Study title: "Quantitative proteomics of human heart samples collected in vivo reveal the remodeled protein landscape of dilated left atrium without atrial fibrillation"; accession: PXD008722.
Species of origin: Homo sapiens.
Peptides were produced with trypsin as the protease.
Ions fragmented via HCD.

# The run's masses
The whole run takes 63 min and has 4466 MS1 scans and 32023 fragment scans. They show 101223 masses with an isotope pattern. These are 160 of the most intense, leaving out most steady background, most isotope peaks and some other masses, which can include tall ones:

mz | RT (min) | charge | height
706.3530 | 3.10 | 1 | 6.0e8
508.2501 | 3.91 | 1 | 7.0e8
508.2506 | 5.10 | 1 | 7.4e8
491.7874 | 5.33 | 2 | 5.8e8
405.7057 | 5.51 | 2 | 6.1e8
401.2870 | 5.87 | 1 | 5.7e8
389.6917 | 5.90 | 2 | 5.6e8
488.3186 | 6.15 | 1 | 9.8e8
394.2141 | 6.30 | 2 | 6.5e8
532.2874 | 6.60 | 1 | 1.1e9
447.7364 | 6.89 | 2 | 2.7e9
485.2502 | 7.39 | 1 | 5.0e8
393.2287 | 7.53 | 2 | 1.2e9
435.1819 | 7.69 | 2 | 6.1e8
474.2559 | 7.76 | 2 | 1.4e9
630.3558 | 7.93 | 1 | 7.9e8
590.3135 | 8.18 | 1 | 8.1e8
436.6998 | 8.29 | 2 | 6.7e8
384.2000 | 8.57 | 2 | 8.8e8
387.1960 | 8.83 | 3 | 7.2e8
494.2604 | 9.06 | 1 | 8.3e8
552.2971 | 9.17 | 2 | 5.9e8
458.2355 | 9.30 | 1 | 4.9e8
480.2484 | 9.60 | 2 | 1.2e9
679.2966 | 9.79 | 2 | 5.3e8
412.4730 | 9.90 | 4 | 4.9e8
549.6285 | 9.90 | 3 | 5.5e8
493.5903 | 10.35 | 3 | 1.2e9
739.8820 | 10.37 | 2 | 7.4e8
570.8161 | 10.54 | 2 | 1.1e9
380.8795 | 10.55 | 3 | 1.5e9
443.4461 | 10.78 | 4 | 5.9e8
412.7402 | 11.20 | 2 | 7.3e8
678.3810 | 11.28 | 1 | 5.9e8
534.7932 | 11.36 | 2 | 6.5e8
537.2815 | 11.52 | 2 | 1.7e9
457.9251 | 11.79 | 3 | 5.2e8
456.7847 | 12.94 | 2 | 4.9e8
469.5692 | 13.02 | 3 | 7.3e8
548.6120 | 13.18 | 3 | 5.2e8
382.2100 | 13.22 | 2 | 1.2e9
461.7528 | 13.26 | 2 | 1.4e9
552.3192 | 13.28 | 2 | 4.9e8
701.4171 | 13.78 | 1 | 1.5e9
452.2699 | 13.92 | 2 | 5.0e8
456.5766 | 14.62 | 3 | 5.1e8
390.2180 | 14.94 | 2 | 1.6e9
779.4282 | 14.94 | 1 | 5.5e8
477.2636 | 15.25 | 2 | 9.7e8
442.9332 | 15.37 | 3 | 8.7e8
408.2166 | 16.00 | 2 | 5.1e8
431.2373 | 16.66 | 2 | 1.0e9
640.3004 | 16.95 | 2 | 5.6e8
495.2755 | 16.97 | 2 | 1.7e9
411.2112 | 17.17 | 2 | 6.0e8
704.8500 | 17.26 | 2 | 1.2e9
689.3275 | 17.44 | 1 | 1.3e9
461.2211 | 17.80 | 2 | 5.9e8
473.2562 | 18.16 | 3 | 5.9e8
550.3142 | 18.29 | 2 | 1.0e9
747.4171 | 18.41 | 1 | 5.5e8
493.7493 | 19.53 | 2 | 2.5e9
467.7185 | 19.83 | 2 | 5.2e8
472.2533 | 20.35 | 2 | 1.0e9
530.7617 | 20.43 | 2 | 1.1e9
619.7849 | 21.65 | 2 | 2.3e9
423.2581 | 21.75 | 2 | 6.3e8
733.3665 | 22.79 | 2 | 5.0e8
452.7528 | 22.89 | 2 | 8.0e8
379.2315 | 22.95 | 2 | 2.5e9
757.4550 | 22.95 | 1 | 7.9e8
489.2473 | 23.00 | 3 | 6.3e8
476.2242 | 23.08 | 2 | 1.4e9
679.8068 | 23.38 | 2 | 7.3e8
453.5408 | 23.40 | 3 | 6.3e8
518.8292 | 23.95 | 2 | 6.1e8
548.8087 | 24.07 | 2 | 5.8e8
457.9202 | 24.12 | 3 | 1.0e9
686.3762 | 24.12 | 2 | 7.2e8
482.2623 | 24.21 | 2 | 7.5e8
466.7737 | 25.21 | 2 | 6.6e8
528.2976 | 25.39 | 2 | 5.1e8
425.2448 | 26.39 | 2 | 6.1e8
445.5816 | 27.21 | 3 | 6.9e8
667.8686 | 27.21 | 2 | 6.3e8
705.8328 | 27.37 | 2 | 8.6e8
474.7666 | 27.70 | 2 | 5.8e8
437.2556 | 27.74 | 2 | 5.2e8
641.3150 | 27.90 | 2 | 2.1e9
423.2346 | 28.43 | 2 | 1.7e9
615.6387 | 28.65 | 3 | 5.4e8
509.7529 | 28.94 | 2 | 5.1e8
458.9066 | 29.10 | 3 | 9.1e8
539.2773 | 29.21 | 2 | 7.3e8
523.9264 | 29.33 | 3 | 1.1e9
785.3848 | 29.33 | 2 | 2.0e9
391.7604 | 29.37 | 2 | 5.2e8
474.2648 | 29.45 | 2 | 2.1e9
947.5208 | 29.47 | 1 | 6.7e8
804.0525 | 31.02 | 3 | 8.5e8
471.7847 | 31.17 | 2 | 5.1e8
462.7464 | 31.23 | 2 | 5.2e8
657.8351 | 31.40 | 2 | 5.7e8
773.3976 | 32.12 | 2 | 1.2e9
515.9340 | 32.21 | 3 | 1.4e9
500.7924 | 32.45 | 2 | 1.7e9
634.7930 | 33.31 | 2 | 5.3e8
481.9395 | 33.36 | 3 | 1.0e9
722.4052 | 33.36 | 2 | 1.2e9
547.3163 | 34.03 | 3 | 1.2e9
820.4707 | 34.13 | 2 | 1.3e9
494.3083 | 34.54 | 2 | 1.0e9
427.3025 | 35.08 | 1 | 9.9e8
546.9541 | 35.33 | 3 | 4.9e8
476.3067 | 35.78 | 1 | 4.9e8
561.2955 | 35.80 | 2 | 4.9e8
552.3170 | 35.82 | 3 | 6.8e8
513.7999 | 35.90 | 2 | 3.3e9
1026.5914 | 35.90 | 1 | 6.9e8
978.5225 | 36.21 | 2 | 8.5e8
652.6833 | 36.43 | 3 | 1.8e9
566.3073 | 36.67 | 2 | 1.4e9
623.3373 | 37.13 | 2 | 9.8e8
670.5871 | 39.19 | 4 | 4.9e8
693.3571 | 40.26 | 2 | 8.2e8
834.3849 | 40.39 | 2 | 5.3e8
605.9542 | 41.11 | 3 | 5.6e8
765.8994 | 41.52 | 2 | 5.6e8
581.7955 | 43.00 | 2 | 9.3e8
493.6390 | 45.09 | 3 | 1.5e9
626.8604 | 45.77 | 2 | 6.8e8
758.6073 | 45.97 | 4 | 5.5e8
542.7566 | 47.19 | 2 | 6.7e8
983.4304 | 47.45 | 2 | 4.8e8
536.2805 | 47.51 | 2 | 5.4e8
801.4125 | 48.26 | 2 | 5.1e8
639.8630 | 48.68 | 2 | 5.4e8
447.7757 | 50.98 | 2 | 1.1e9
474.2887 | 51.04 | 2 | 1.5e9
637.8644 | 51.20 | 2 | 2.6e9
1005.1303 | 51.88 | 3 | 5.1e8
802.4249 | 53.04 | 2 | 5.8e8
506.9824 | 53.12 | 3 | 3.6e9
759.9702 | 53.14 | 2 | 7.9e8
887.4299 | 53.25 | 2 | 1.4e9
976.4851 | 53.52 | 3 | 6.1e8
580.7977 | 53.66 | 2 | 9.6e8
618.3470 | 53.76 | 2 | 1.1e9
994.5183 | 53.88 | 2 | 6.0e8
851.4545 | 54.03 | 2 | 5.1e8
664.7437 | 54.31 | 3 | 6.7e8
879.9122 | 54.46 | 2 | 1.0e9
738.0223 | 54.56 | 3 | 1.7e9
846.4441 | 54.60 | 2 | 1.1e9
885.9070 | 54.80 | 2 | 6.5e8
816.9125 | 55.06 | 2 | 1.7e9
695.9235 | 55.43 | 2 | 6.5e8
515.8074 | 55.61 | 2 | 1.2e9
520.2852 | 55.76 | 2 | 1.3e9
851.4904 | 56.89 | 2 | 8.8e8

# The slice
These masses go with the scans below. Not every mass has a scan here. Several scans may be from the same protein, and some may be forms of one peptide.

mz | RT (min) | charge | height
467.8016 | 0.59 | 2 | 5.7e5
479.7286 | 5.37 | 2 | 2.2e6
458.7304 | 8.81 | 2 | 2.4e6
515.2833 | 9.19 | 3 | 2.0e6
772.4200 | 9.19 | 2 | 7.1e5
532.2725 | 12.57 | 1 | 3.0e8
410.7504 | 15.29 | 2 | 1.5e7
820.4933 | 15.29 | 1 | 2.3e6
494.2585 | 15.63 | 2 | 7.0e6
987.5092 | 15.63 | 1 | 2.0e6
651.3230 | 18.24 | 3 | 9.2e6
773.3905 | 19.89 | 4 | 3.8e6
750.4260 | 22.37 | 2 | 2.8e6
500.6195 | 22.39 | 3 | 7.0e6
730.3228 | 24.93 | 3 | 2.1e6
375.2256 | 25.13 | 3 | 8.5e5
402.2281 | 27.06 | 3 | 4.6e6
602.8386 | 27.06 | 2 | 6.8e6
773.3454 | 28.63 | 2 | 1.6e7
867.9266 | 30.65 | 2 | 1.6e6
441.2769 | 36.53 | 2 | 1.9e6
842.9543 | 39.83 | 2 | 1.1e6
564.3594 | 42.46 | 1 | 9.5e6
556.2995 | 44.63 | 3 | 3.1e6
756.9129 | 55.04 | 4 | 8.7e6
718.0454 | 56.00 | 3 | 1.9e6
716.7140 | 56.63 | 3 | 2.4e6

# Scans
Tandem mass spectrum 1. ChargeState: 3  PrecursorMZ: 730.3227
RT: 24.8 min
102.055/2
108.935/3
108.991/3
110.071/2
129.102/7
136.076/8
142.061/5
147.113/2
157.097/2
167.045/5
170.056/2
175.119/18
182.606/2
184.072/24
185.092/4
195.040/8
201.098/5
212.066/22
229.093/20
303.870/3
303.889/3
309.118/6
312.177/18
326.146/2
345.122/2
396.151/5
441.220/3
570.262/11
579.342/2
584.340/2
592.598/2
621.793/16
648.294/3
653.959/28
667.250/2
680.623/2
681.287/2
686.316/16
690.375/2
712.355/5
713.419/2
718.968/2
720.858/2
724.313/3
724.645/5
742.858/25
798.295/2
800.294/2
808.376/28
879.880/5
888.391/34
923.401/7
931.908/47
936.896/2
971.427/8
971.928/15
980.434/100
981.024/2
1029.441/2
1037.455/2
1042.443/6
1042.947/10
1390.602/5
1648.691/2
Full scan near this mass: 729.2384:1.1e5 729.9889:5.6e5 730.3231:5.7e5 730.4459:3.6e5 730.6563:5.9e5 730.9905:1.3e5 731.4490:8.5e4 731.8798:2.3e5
Best match: NNPSC(cam)MLESSNRLDEEHR with an M+1 precursor
Conf.: high
Competing matches: none
Protein: Dystrobrevin alpha (DTNA, Q9Y4J8)
Ion assignments: 175.119: y1 +R | 312.177: y2 +H | 441.220: y3 +E | 570.262: y4 +E | 621.793: y10^2 | 686.316: y11^2 +E | 742.858: y12^2 +L | 808.376: y13^2 +M | 888.391: y14^2 +C(cam) | 931.908: y15^2 +S | 980.434: y16^2 +P | 653.959: y16^3 | 1037.455: y17^2 +N | 229.093: b2 +NN | 326.146: b3 +P | 879.880: y14-17^2 | 923.401: y15-17^2 | 971.427: y16-18^2 | 971.928: y16-17^2 | 212.066: b2-17 | 309.118: b3-17 | 396.151: b4-17 | 201.098: a2 | 724.313: prec-17^3 | 157.097: int PS-28 | 185.092: int PS | 345.122: int PSC(cam) | 102.055: imm. E | 110.071: imm. H | 724.645: prec-17^3 iso1

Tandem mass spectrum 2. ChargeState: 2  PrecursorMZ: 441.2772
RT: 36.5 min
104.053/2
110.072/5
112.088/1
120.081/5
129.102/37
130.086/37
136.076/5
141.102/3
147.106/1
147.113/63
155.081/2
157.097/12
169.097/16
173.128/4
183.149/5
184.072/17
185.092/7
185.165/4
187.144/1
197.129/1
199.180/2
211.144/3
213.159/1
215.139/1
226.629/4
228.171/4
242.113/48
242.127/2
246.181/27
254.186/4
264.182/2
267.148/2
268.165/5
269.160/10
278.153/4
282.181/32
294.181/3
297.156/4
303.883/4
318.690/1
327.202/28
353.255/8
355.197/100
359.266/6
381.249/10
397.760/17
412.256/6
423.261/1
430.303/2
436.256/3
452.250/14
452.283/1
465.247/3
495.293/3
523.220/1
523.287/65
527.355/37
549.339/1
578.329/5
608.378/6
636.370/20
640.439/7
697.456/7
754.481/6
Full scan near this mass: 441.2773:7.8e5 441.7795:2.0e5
Best match: unidentified

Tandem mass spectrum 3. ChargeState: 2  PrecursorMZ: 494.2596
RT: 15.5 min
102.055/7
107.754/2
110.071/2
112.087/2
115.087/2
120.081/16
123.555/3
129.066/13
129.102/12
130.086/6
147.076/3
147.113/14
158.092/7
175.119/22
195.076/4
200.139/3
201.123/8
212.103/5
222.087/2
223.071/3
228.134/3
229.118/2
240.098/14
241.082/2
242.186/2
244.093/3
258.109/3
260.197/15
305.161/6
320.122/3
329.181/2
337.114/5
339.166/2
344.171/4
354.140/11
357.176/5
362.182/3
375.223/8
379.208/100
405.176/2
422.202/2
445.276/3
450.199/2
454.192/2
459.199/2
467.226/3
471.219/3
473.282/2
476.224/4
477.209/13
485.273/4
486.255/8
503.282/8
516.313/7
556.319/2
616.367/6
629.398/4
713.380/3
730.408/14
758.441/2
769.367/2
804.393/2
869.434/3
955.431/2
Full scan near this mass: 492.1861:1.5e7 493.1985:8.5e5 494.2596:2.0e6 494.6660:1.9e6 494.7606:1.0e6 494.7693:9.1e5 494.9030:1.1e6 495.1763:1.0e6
Best match: EQNLQDIK
Conf.: high
Competing matches: none
Protein: Alpha-adducin (ADD1, P35611)
Ion assignments: 147.113: y1 +K | 260.197: y2 +I | 375.223: y3 +D | 503.282: y4 +Q | 616.367: y5 +L | 730.408: y6 +N | 258.109: b2 +EQ | 129.102: y1-18 | 130.086: y1-17 | 242.186: y2-18 | 485.273: y4-18 | 486.255: y4-17 | 713.380: y6-17 | 240.098: b2-18 | 241.082: b2-17 | 354.140: b3-18 | 467.226: b4-18 | 102.055: a1 | 357.176: int LQD | 471.219: int NLQD
Probably co-isolated: ETEIAVQAK/2 at m/z 494.77, with 445.276: y4 | 516.313: y5 | 629.398: y6 | 758.441: y7

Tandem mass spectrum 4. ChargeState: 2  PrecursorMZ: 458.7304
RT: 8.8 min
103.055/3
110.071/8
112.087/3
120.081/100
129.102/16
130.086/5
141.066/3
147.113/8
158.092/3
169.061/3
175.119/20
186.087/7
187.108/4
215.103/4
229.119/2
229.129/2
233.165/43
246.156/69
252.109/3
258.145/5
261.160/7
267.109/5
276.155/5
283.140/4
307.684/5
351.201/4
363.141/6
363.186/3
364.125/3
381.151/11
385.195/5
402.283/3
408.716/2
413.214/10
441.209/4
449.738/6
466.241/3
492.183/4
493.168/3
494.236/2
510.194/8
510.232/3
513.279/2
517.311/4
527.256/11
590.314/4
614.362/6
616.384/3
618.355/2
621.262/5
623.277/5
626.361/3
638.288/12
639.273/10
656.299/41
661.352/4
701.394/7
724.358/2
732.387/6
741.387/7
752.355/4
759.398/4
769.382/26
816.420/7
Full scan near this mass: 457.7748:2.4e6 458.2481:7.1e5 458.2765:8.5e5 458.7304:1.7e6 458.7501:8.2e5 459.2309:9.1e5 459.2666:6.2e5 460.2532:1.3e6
Best match: FLENHEK
Conf.: high
Competing matches: none
Protein: Pre-mRNA-processing factor 40 homolog A (PRPF40A, O75400)
Ion assignments: 147.113: y1 +K | 276.155: y2 +E | 413.214: y3 +H | 527.256: y4 +N | 656.299: y5 +E | 769.382: y6 +L | 385.195: y6^2 | 261.160: b2 +FL | 129.102: y1-18 | 130.086: y1-17 | 258.145: y2-18 | 510.232: y4-17 | 638.288: y5-18 | 639.273: y5-17 | 752.355: y6-17 | 233.165: a2 | 252.109: int NH | 267.109: int HE | 363.141: int ENH-18 | 381.151: int ENH | 494.236: int LENH | 510.194: int ENHE | 110.071: imm. H | 120.081: imm. F

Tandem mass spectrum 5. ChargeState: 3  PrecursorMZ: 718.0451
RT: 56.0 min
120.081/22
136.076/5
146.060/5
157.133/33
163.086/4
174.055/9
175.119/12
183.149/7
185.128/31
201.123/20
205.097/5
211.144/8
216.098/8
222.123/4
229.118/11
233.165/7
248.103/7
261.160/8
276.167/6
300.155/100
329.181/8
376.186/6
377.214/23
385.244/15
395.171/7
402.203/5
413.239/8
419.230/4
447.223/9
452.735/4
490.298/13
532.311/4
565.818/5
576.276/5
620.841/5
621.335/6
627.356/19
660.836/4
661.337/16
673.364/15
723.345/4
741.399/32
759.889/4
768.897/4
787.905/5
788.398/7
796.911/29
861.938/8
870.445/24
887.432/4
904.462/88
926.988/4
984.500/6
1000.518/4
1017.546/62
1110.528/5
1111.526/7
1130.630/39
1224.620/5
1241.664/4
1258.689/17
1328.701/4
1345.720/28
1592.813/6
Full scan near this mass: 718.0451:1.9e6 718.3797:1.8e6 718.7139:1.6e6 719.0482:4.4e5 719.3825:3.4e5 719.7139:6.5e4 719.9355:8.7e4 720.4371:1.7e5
Best match: LADLFGW(kyn)SQLIYNHITTR
Conf.: fairly high
Competing matches: none
Protein: Alpha-adducin (ADD1, P35611)
Ion assignments: 175.119: y1 +R | 276.167: y2 +T | 377.214: y3 +T | 490.298: y4 +I | 627.356: y5 +H | 741.399: y6 +N | 904.462: y7 +Y | 452.735: y7^2 | 1017.546: y8 +I | 1130.630: y9 +L | 565.818: y9^2 | 1258.689: y10 +Q | 1345.720: y11 +S | 673.364: y11^2 | 1592.813: y13 +GW(kyn) | 796.911: y13^2 | 870.445: y14^2 +F | 926.988: y15^2 +L | 984.500: y16^2 +D | 185.128: b2 +LA | 300.155: b3 +D | 413.239: b4 +L | 887.432: y7-17 | 1000.518: y8-17 | 1241.664: y10-17 | 620.841: y10-18^2 | 621.335: y10-17^2 | 1328.701: y11-17 | 759.889: y12-17^2 | 787.905: y13-18^2 | 788.398: y13-17^2 | 861.938: y14-17^2 | 157.133: a2 | 385.244: a4 | 201.123: int DL-28 | 205.097: int FG | 216.098: int SQ | 229.118: int DL | 233.165: int LF-28 | 248.103: int GW(kyn) | 261.160: int LF | 329.181: int SQL | 376.186: int DLF | 395.171: int FGW(kyn) | 447.223: int ADLF | 120.081: imm. F | 136.076: imm. Y

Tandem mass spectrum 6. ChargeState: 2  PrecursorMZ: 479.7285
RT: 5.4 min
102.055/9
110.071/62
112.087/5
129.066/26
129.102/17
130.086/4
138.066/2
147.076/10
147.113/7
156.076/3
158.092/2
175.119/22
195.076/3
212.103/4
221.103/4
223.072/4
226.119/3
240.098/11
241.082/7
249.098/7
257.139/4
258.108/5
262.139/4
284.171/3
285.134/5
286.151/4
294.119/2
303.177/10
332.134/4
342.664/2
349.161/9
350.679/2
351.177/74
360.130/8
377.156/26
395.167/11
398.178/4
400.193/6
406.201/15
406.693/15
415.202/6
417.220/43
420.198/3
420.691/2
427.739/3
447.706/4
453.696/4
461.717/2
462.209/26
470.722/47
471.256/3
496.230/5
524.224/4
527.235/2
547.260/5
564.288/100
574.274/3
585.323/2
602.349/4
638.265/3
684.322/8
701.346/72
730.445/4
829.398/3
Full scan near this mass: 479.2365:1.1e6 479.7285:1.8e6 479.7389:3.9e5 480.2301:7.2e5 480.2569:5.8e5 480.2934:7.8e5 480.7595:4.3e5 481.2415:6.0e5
Best match: EQHFNQR
Conf.: high
Competing matches: none
Protein: Cap-specific mRNA (nucleoside-2'-O-)-methyltransferase 1 (CMTR1, Q8N1G2)
Ion assignments: 175.119: y1 +R | 303.177: y2 +Q | 417.220: y3 +N | 564.288: y4 +F | 701.346: y5 +H | 351.177: y5^2 | 829.398: y6 +Q | 415.202: y6^2 | 258.108: b2 +EQ | 395.167: b3 +H | 158.092: y1-17 | 286.151: y2-17 | 400.193: y3-17 | 547.260: y4-17 | 684.322: y5-17 | 342.664: y5-17^2 | 406.693: y6-17^2 | 240.098: b2-18 | 241.082: b2-17 | 377.156: b3-18 | 524.224: b4-18 | 638.265: b5-18 | 102.055: a1 | 470.722: prec-18^2 | 257.139: int HF-28 | 285.134: int HF | 527.235: int QHFN | 110.071: imm. H | 112.087: imm. R-17

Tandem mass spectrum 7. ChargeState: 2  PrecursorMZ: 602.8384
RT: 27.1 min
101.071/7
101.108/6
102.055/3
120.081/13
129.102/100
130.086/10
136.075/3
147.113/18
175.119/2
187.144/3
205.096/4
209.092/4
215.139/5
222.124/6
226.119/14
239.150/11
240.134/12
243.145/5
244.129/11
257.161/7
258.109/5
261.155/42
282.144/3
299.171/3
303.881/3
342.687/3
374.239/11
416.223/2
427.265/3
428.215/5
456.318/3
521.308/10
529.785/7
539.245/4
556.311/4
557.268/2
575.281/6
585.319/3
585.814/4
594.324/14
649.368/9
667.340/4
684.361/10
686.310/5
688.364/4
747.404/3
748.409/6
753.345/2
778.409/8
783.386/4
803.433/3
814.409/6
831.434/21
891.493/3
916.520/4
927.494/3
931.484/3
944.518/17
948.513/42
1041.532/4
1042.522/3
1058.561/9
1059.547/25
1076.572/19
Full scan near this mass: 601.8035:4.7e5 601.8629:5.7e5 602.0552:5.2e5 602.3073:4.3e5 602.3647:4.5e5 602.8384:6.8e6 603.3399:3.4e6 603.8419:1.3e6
Best match: KQGLEQFINK
Conf.: high
Competing matches: none
Protein: Sorting nexin-3 (SNX3, O60493)
Ion assignments: 147.113: y1 +K | 261.155: y2 +N | 374.239: y3 +I | 521.308: y4 +F | 649.368: y5 +Q | 778.409: y6 +E | 891.493: y7 +L | 948.513: y8 +G | 1076.572: y9 +Q | 257.161: b2 +KQ | 427.265: b4 +GL | 556.311: b5 +E | 684.361: b6 +Q | 342.687: b6^2 | 831.434: b7 +F | 416.223: b7^2 | 944.518: b8 +I | 1058.561: b9 +N | 529.785: b9^2 | 129.102: y1-18 | 130.086: y1-17 | 243.145: y2-18 | 244.129: y2-17 | 931.484: y8-17 | 1059.547: y9-17 | 239.150: b2-18 | 240.134: b2-17 | 667.340: b6-17 | 814.409: b7-17 | 927.494: b8-17 | 1041.532: b9-17 | 101.108: a1 | 916.520: a8 | 594.324: prec-17^2 | 258.109: int EQ | 299.171: int QGL | 428.215: int QGLE | 101.071: imm. Q | 102.055: imm. E | 120.081: imm. F

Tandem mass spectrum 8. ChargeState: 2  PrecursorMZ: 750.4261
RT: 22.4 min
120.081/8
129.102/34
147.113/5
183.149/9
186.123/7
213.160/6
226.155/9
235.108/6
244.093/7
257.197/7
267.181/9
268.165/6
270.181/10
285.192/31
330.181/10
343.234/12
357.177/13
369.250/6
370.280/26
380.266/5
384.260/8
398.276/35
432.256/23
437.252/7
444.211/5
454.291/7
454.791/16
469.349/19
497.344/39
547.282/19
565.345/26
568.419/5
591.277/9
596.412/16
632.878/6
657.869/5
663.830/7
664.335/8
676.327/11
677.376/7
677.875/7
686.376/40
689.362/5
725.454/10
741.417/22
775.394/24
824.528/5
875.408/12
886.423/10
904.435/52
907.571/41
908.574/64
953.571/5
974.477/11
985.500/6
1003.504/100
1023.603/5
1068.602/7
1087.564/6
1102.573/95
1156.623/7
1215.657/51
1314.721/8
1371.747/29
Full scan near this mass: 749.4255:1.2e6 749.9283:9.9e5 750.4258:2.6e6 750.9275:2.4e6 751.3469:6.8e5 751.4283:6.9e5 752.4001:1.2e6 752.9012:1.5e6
Best match: KGVIVVEVEDREK
Conf.: high
Competing matches: none
Protein: Translational activator of cytochrome c oxidase 1 (TACO1, Q9BSH4)
Ion assignments: 147.113: y1 +K | 432.256: y3 +RE | 547.282: y4 +D | 676.327: y5 +E | 775.394: y6 +V | 904.435: y7 +E | 1003.504: y8 +V | 1102.573: y9 +V | 1215.657: y10 +I | 1314.721: y11 +V | 657.869: y11^2 | 1371.747: y12 +G | 686.376: y12^2 | 186.123: b2 +KG | 285.192: b3 +V | 398.276: b4 +I | 497.344: b5 +V | 596.412: b6 +V | 725.454: b7 +E | 824.528: b8 +V | 953.571: b9 +E | 1068.602: b10 +D | 677.376: b12^2 +RE | 129.102: y1-18 | 886.423: y7-18 | 444.211: y7-17^2 | 985.500: y8-18 | 267.181: b3-18 | 268.165: b3-17 | 380.266: b4-18 | 257.197: a3 | 370.280: a4 | 469.349: a5 | 568.419: a6 | 741.417: prec-18^2 | 213.160: int VI | 270.181: int GVI | 369.250: int GVIV | 677.875: b12^2 iso1

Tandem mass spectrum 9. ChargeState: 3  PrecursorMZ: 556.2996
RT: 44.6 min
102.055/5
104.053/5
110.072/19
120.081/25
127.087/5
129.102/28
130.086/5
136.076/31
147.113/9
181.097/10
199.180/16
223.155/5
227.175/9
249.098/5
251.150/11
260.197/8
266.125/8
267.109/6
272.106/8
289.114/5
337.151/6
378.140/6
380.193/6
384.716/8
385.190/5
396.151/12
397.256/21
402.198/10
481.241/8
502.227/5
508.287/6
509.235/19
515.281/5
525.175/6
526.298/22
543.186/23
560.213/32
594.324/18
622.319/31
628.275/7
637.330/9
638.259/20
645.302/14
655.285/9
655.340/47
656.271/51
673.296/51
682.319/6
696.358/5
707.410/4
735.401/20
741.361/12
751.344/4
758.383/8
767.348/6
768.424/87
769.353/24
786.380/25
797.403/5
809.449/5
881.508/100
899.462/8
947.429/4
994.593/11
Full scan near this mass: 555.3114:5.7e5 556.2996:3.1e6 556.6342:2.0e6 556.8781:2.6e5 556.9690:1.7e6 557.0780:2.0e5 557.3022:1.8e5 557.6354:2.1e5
Best match: C(pyrocam)KSSNLIILEEHLK
Conf.: medium
Competing matches: none
Protein: Complement factor H (CFH, P08603), if the peptide is right
Ion assignments: 147.113: y1 +K | 260.197: y2 +L | 397.256: y3 +H | 526.298: y4 +E | 655.340: y5 +E | 768.424: y6 +L | 384.716: y6^2 | 881.508: y7 +I | 994.593: y8 +I | 272.106: b2 +C(pyrocam)K | 560.213: b5 +SSN | 673.296: b6 +L | 337.151: b6^2 | 786.380: b7 +I | 899.462: b8 +I | 129.102: y1-18 | 130.086: y1-17 | 508.287: y4-18 | 637.330: y5-18 | 543.186: b5-17 | 655.285: b6-18 | 656.271: b6-17 | 769.353: b7-17 | 645.302: a6 | 758.383: a7 | 199.180: int LI-28 | 223.155: int HL-28 | 227.175: int LI | 249.098: int EH-18 | 251.150: int HL | 267.109: int EH | 289.114: int SSN | 378.140: int EEH-18 | 380.193: int EHL | 396.151: int EEH | 402.198: int SSNL | 509.235: int LEEH | 102.055: imm. E | 110.072: imm. H

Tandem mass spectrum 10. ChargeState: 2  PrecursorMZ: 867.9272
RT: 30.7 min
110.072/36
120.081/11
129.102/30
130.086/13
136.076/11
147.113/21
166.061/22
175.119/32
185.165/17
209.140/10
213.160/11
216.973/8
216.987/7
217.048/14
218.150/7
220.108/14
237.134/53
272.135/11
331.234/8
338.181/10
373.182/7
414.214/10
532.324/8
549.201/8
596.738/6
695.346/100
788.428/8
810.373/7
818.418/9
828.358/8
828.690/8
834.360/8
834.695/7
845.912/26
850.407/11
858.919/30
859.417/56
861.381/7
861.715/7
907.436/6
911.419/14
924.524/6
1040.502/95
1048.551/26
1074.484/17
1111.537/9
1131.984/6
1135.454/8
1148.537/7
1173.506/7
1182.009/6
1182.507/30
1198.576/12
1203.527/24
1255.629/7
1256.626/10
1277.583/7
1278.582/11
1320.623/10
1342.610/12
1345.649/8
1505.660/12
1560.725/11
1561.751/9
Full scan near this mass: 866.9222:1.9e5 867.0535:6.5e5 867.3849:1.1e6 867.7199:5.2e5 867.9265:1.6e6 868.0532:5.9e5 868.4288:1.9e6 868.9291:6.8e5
Best match: LVYREYTDASFTNR
Conf.: high
Competing matches: none
Protein: Ceruloplasmin (CP, P00450)
Ion assignments: 175.119: y1 +R | 695.346: y6 | 810.373: y7 +D | 911.419: y8 +T | 1074.484: y9 +Y | 1203.527: y10 +E | 213.160: b2 +LV | 532.324: b4 +YR | 1040.502: b8 | 1111.537: b9 +A | 1198.576: b10 +S | 1345.649: b11 +F | 1560.725: b13 +TN | 272.135: y2-17 | 373.182: y3-17 | 1342.610: y11-17 | 1505.660: y12-17 | 185.165: a2 | 858.919: prec-18^2 | 859.417: prec-17^2 | 120.081: imm. F | 136.076: imm. Y

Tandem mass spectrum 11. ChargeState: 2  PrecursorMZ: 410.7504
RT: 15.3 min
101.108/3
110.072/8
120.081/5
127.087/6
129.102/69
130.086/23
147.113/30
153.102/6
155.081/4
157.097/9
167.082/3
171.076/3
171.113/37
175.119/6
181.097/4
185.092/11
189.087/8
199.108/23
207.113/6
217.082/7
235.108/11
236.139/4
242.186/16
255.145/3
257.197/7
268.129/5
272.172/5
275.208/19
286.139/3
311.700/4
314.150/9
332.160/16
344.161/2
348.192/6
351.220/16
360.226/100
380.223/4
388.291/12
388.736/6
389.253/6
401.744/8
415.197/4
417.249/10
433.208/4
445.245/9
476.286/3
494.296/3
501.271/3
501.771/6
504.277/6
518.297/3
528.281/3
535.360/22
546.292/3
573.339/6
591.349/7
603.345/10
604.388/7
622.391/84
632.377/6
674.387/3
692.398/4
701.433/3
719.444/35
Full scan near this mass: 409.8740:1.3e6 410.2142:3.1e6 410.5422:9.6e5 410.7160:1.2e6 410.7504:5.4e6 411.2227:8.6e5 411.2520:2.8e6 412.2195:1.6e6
Best match: TPSFLKK
Conf.: high
Competing matches: none
Protein: Alpha-adducin (ADD1, P35611) (or a close relative)
Ion assignments: 147.113: y1 +K | 275.208: y2 +K | 388.291: y3 +L | 535.360: y4 +F | 622.391: y5 +S | 311.700: y5^2 | 719.444: y6 +P | 360.226: y6^2 | 199.108: b2 +TP | 286.139: b3 +S | 433.208: b4 +F | 546.292: b5 +L | 674.387: b6 +K | 129.102: y1-18 | 130.086: y1-17 | 257.197: y2-18 | 701.433: y6-18 | 351.220: y6-18^2 | 181.097: b2-18 | 268.129: b3-18 | 415.197: b4-18 | 528.281: b5-18 | 171.113: a2 | 518.297: a5 | 401.744: prec-18^2 | 157.097: int PS-28 | 167.082: int PS-18 | 185.092: int PS | 207.113: int SF-28 | 235.108: int SF | 242.186: int LK | 314.150: int PSF-18 | 332.160: int PSF | 348.192: int SFL | 389.253: int FLK | 445.245: int PSFL | 476.286: int SFLK | 573.339: int PSFLK | 101.108: imm. K | 120.081: imm. F

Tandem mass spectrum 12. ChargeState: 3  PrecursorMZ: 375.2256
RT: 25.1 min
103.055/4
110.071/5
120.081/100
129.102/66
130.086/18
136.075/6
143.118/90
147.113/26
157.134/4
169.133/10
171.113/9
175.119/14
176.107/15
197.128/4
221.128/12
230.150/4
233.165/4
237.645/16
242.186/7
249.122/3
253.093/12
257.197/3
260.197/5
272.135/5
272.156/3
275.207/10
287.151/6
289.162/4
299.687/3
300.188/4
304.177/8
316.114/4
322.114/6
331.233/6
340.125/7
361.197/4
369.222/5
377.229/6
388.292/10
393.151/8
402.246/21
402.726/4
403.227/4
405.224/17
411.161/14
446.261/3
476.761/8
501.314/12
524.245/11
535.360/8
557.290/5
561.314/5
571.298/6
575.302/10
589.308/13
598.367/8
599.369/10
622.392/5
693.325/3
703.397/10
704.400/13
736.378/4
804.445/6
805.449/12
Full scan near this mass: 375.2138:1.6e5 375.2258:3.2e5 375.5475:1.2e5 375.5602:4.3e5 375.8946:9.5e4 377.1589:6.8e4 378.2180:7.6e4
Compared with scan 11, the neutral mass is about 303.17 Da heavier. The peaks in common include scan 11's y1, y2, y3, y4 and y5. Moved by the same mass: that scan's b3 to 589.308 (b5 here), b4 to 736.378 (b6 here).
Best match: FRTPSFLKK
Conf.: high
Competing matches: none
Protein: Alpha-adducin (ADD1, P35611) (or a close relative)
Ion assignments: 147.113: y1 +K | 275.207: y2 +K | 388.292: y3 +L | 535.360: y4 +F | 622.392: y5 +S | 304.177: b2 +FR | 405.224: b3 +T | 589.308: b5 +PS | 736.378: b6 +F | 129.102: y1-18 | 130.086: y1-17 | 257.197: y2-18 | 287.151: b2-17 | 571.298: b5-18 | 377.229: a3 | 561.314: a5 | 369.222: prec-18^3 | 120.081: imm. F

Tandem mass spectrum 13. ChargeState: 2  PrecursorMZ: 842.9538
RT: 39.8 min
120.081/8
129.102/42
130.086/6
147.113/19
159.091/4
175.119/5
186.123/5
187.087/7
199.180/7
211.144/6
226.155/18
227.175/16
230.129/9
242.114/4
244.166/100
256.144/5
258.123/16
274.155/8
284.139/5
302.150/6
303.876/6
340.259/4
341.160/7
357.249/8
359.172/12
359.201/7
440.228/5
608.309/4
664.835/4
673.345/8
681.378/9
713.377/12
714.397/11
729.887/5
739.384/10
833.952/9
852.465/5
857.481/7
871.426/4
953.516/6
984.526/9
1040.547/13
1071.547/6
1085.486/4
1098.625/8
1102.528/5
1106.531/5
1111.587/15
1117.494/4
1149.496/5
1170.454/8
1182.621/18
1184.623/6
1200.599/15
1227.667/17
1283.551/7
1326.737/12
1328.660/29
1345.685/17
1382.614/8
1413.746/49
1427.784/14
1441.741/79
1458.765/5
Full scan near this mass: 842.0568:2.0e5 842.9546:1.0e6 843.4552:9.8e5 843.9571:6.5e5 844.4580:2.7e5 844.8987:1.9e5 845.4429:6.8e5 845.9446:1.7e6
Best match: AWTVEQLRSEQLPK
Conf.: high
Competing matches: none
Protein: Peptidyl-prolyl cis-trans isomerase FKBP3 (FKBP3, Q00688)
Ion assignments: 147.113: y1 +K | 244.166: y2 +P | 357.249: y3 +L | 857.481: y7 | 1098.625: y9 +QL | 1227.667: y10 +E | 1326.737: y11 +V | 1427.784: y12 +T | 714.397: y12^2 | 258.123: b2 +AW | 359.172: b3 +T | 984.526: b8 | 1071.547: b9 +S | 1200.599: b10 +E | 1328.660: b11 +Q | 664.835: b11^2 | 1441.741: b12 +L | 129.102: y1-18 | 130.086: y1-17 | 226.155: y2-18 | 341.160: b3-18 | 440.228: b4-18 | 230.129: a2 | 1413.746: a12 | 833.952: prec-18^2 | 211.144: int LP | 159.091: imm. W

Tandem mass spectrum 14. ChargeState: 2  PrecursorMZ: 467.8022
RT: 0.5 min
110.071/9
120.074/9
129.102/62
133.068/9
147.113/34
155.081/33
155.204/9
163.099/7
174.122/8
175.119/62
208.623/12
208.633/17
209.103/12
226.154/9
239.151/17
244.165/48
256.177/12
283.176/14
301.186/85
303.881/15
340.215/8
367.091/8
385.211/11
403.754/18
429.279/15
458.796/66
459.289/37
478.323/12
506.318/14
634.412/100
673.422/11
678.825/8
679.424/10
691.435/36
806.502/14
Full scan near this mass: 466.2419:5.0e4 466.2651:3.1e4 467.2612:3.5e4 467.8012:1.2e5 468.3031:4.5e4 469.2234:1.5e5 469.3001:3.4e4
Best match: VRHIKGPK
Conf.: high
Competing matches: none
Protein: Translational activator of cytochrome c oxidase 1 (TACO1, Q9BSH4)
Ion assignments: 147.113: y1 +K | 244.165: y2 +P | 301.186: y3 +G | 429.279: y4 +K | 679.424: y6 +HI | 340.215: y6^2 | 256.177: b2 +VR | 506.318: b4 +HI | 634.412: b5 +K | 691.435: b6 +G | 129.102: y1-18 | 226.154: y2-18 | 283.176: y3-18 | 239.151: b2-17 | 673.422: b6-18 | 478.323: a4 | 458.796: prec-18^2 | 459.289: prec-17^2 | 155.081: int GP | 110.071: imm. H

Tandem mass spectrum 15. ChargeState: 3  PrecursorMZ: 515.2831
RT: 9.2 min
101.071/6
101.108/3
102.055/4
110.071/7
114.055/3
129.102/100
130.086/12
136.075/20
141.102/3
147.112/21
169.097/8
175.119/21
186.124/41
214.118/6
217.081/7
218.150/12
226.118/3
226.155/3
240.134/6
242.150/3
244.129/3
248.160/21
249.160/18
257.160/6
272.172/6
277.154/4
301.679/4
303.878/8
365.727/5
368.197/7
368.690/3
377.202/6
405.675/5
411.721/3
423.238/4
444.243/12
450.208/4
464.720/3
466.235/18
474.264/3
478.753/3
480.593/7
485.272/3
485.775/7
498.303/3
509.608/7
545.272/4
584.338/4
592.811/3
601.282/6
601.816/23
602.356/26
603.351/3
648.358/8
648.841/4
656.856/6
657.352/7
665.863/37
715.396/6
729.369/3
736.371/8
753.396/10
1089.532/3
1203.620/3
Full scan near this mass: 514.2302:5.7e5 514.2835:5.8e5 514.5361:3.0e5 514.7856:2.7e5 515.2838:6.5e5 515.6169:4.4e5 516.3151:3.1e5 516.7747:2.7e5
Best match: NVKLN(deam)EDKPKETK
Conf.: fairly high
Competing matches: none
Protein: Peptidyl-prolyl cis-trans isomerase FKBP3 (FKBP3, Q00688)
Ion assignments: 147.112: y1 +K | 248.160: y2 +T | 377.202: y3 +E | 602.356: y5 +PK | 301.679: y5^2 | 365.727: y6^2 +K | 423.238: y7^2 +D | 1089.532: y9 +N(deam)E | 545.272: y9^2 | 601.816: y10^2 +L | 665.863: y11^2 +K | 444.243: y11^3 | 715.396: y12^2 +V | 214.118: b2 +NV | 648.841: b11^2 | 129.102: y1-18 | 130.086: y1-17 | 584.338: y5-18 | 478.753: y8-18^2 | 592.811: y10-18^2 | 656.856: y11-18^2 | 657.352: y11-17^2 | 277.154: b5-17^2 | 186.124: a2 | 509.608: prec-17^3 | 226.155: int KP | 244.129: int DK | 101.108: imm. K | 102.055: imm. E

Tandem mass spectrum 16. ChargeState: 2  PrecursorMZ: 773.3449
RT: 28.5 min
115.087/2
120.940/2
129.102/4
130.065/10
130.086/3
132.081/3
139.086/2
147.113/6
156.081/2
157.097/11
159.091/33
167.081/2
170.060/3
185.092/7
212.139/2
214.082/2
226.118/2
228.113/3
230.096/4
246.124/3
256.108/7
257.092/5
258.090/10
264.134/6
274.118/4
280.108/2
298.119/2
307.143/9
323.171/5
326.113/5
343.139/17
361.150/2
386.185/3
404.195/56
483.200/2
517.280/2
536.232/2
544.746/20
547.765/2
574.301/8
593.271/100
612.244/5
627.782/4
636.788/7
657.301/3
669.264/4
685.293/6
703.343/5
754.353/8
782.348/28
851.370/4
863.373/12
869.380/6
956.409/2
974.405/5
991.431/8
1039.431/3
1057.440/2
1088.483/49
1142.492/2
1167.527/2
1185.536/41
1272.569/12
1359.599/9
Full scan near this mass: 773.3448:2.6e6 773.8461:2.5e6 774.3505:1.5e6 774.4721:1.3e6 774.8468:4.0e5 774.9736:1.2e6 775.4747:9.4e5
Best match: WSSPPQC(cam)EGLPC(cam)K
Conf.: high
Competing matches: none
Protein: Complement factor H (CFH, P08603)
Ion assignments: 147.113: y1 +K | 307.143: y2 +C(cam) | 404.195: y3 +P | 517.280: y4 +L | 574.301: y5 +G | 703.343: y6 +E | 863.373: y7 +C(cam) | 991.431: y8 +Q | 1088.483: y9 +P | 544.746: y9^2 | 1185.536: y10 +P | 593.271: y10^2 | 1272.569: y11 +S | 636.788: y11^2 | 1359.599: y12 +S | 274.118: b2 +WS | 361.150: b3 +S | 1142.492: b10 | 129.102: y1-18 | 130.086: y1-17 | 386.185: y3-18 | 974.405: y8-17 | 536.232: y9-17^2 | 1167.527: y10-18 | 627.782: y11-18^2 | 256.108: b2-18 | 343.139: b3-18 | 246.124: a2 | 157.097: int SP-28 | 167.081: int SP-18 | 185.092: int SP | 226.118: int PQ | 230.096: int PC(cam)-28 | 258.090: int PC(cam) | 323.171: int PPQ | 483.200: int PPQC(cam) | 612.244: int PPQC(cam)E | 669.264: int PPQC(cam)EG | 685.293: int PQC(cam)EGL | 159.091: imm. W

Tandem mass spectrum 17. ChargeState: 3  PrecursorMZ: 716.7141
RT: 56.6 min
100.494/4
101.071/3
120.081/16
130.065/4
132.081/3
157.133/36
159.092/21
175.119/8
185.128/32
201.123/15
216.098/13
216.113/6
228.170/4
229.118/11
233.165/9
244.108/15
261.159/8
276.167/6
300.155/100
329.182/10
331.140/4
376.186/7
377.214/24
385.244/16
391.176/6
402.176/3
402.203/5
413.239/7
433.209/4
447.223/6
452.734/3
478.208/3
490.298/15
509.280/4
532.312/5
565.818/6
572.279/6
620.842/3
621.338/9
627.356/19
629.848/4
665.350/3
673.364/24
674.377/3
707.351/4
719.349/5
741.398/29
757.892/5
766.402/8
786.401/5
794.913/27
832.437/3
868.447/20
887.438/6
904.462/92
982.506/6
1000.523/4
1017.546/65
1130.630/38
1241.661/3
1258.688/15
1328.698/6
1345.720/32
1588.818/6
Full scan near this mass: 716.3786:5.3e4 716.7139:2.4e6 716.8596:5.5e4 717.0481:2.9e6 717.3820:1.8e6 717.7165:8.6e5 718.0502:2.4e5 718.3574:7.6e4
Relative to scan 5, this peptide measures about 3.99 Da lighter. Shared peaks include that scan's y7, y7^2, y8, y9, y9^2, y10, y11 and y11^2. Shifted by that mass, divided by the ion's charge: scan 5's y13 to 1588.818, y13^2 to 794.913, y14^2 to 868.447, y16^2 to 982.506.
Best match: LADLFGWSQLIYNHITTR
Conf.: high
Competing matches: none
Protein: Alpha-adducin (ADD1, P35611)
Ion assignments: 175.119: y1 +R | 276.167: y2 +T | 377.214: y3 +T | 490.298: y4 +I | 627.356: y5 +H | 741.398: y6 +N | 904.462: y7 +Y | 452.734: y7^2 | 1017.546: y8 +I | 509.280: y8^2 | 1130.630: y9 +L | 565.818: y9^2 | 1258.688: y10 +Q | 629.848: y10^2 | 1345.720: y11 +S | 673.364: y11^2 | 766.402: y12^2 +W | 1588.818: y13 +G | 794.913: y13^2 | 868.447: y14^2 +F | 982.506: y16^2 +DL | 185.128: b2 +LA | 300.155: b3 +D | 413.239: b4 +L | 887.438: y7-17 | 1000.523: y8-17 | 1241.661: y10-17 | 620.842: y10-18^2 | 621.338: y10-17^2 | 1328.698: y11-17 | 757.892: y12-17^2 | 786.401: y13-17^2 | 157.133: a2 | 385.244: a4 | 201.123: int DL-28 | 216.098: int SQ | 216.113: int GW-28 | 229.118: int DL | 233.165: int LF-28 | 244.108: int GW | 261.159: int LF | 329.182: int SQL | 331.140: int GWS | 376.186: int DLF | 391.176: int FGW | 402.176: int WSQ | 433.209: int DLFG | 447.223: int ADLF | 478.208: int FGWS | 101.071: imm. Q | 120.081: imm. F | 159.092: imm. W

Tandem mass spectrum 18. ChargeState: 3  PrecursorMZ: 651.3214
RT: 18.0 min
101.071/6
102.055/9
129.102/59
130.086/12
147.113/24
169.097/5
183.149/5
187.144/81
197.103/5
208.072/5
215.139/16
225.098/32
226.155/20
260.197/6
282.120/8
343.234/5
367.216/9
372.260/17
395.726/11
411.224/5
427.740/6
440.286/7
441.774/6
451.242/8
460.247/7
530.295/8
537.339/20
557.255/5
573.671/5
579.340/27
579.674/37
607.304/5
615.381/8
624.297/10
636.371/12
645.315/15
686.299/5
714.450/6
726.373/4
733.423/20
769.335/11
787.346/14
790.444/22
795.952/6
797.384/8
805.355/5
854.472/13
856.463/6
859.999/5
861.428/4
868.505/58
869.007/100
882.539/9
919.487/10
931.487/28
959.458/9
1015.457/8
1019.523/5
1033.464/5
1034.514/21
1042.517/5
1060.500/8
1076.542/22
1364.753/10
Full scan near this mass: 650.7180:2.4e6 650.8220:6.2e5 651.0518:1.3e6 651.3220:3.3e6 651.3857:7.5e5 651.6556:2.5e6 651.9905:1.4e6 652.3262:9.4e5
Best match: ETKSEETLDEGPPKYTK
Conf.: high
Competing matches: none
Protein: Peptidyl-prolyl cis-trans isomerase FKBP3 (FKBP3, Q00688)
Ion assignments: 147.113: y1 +K | 411.224: y3 +YT | 636.371: y5 +PK | 733.423: y6 +P | 367.216: y6^2 | 790.444: y7 +G | 395.726: y7^2 | 919.487: y8 +E | 460.247: y8^2 | 1034.514: y9 +D | 797.384: y14^2 | 861.428: y15^2 +K | 805.355: b7 | 1033.464: b9 +LD | 129.102: y1-18 | 130.086: y1-17 | 451.242: y8-18^2 | 557.255: b5-18 | 686.299: b6-18 | 787.346: b7-18 | 1015.457: b9-18 | 102.055: a1 | 645.315: prec-18^3
Probably co-isolated: SHGYMSTPPPVK/2 at m/z 650.82, with 225.098: b2 | 282.120: b3 | 343.234: y3 | 440.286: y4 | 537.339: y5 | 856.463: y8 | 1019.523: y9 | 1076.542: y10

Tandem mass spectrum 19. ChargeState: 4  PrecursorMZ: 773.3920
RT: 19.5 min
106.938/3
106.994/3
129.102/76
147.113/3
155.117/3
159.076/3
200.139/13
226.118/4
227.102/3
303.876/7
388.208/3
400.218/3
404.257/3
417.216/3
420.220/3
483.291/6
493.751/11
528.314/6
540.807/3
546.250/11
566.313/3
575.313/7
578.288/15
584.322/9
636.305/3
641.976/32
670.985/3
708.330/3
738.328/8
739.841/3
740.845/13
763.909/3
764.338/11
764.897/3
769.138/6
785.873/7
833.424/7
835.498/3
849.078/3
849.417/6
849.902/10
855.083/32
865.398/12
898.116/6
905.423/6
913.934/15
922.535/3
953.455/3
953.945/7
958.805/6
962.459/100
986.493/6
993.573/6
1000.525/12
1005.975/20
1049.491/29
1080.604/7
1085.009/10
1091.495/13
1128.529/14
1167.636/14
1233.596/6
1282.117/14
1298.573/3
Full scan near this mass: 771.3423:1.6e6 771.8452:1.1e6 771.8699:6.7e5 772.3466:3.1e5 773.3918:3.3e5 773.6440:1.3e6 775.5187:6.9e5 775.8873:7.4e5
Best match: AKAEKPPLSASSPQQRPPEPETGESAGTSR
Conf.: high
Competing matches: none
Protein: TSC22 domain family protein 4 (TSC22D4, Q9Y3Q8)
Ion assignments: 420.220: y4 | 578.288: y6 +SA | 865.398: y9 +TGE | 1091.495: y11 +PE | 546.250: y11^2 | 785.873: y15^2 | 849.902: y16^2 +Q | 913.934: y17^2 +Q | 962.459: y18^2 +P | 641.976: y18^3 | 1005.975: y19^2 +S | 670.985: y19^3 | 1049.491: y20^2 +S | 1085.009: y21^2 +A | 1128.529: y22^2 +S | 1233.596: y24^2 +PL | 1282.117: y25^2 +P | 855.083: y25^3 | 200.139: b2 +AK | 400.218: b4 +AE | 528.314: b5 +K | 835.498: b8 +PPL | 922.535: b9 +S | 993.573: b10 +A | 1080.604: b11 +S | 540.807: b11^2 | 1167.636: b12 +S | 584.322: b12^2 | 1000.525: b19^2 | 905.423: y17-17^2 | 953.455: y18-18^2 | 953.945: y18-17^2 | 575.313: b12-18^2 | 769.138: prec-17^4 | 159.076: int SA | 226.118: int PQ | 227.102: int PE

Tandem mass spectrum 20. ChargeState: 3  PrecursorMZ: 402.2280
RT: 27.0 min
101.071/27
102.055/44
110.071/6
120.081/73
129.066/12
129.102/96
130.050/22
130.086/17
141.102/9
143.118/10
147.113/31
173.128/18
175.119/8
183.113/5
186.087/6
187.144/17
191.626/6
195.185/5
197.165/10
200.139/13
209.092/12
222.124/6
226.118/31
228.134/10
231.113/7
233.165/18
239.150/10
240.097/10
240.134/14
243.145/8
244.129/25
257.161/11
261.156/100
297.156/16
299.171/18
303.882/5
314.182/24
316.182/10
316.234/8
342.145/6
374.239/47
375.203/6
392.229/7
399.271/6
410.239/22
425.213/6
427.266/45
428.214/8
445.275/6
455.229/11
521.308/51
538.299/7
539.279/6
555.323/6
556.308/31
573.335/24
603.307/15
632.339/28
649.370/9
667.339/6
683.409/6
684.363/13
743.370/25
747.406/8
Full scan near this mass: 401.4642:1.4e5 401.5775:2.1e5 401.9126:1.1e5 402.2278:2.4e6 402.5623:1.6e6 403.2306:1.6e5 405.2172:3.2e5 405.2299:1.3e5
The same neutral mass as scan 7, at another charge and at about the same time. Shared peaks include that scan's b4, b5, b6, y1, y2, y3, y4 and y5.
Best match: KQGLEQFINK
Conf.: high
Competing matches: none
Protein: Sorting nexin-3 (SNX3, O60493)
Ion assignments: 147.113: y1 +K | 261.156: y2 +N | 374.239: y3 +I | 521.308: y4 +F | 649.370: y5 +Q | 257.161: b2 +KQ | 314.182: b3 +G | 427.266: b4 +L | 556.308: b5 +E | 684.363: b6 +Q | 129.102: y1-18 | 130.086: y1-17 | 243.145: y2-18 | 244.129: y2-17 | 632.339: y5-17 | 239.150: b2-18 | 240.134: b2-17 | 120.081: b2-18^2 | 297.156: b3-17 | 410.239: b4-17 | 538.299: b5-18 | 539.279: b5-17 | 667.339: b6-17 | 399.271: a4 | 186.087: int QG | 200.139: int IN-28 | 228.134: int IN | 299.171: int QGL | 375.203: int FIN | 428.214: int QGLE | 101.071: imm. Q | 102.055: imm. E

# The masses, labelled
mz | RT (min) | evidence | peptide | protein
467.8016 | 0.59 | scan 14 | VRHIKGPK | TACO1
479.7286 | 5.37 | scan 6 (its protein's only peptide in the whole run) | EQHFNQR | CMTR1 (rests on one peptide)
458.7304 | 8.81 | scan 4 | FLENHEK | PRPF40A
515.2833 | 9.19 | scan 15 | NVKLN(deam)EDKPKETK | FKBP3
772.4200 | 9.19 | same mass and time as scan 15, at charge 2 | NVKLN(deam)EDKPKETK | FKBP3
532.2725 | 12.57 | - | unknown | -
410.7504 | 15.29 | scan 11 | TPSFLKK | ADD1 (or a close relative)
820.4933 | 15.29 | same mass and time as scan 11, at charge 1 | TPSFLKK | ADD1 (or a close relative)
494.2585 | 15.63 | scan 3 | EQNLQDIK | ADD1
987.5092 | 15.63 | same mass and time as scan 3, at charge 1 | EQNLQDIK | ADD1
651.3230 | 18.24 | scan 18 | ETKSEETLDEGPPKYTK | FKBP3
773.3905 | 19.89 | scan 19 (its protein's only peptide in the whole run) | AKAEKPPLSASSPQQRPPEPETGESAGTSR | TSC22D4 (rests on one peptide)
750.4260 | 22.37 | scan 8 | KGVIVVEVEDREK | TACO1
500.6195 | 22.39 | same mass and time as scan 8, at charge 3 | KGVIVVEVEDREK | TACO1
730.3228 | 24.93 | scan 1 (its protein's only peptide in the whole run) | NNPSC(cam)MLESSNRLDEEHR with an M+1 precursor | DTNA (rests on one peptide)
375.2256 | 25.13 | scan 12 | FRTPSFLKK | ADD1 (or a close relative)
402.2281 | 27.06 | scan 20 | KQGLEQFINK | SNX3
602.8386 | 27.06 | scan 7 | KQGLEQFINK | SNX3
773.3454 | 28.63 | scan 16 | WSSPPQC(cam)EGLPC(cam)K | CFH
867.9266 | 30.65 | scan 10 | LVYREYTDASFTNR | CP
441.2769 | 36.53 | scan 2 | unknown | -
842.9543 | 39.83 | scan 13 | AWTVEQLRSEQLPK | FKBP3
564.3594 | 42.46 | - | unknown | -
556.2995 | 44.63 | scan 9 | C(pyrocam)KSSNLIILEEHLK (uncertain) | CFH, if the peptide is right
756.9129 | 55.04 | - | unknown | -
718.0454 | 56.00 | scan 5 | LADLFGW(kyn)SQLIYNHITTR | ADD1
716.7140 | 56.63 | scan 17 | LADLFGWSQLIYNHITTR | ADD1

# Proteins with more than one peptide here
- Scans 3, 5, 11, 12 and 17: 4 peptides of Alpha-adducin (ADD1, P35611). These scans cover residues 155-172, 508-515 and 722-730 of its 737 residues. 2 of the peptides could also come from a close relative.
- Scans 8 and 14: 2 peptides of Translational activator of cytochrome c oxidase 1 (TACO1, Q9BSH4). These scans cover residues 66-73 and 186-198 of its 297 residues.
- Scans 13, 15 and 18: 3 peptides of Peptidyl-prolyl cis-trans isomerase FKBP3 (FKBP3, Q00688). These scans cover residues 9-22 and 87-113 of its 224 residues.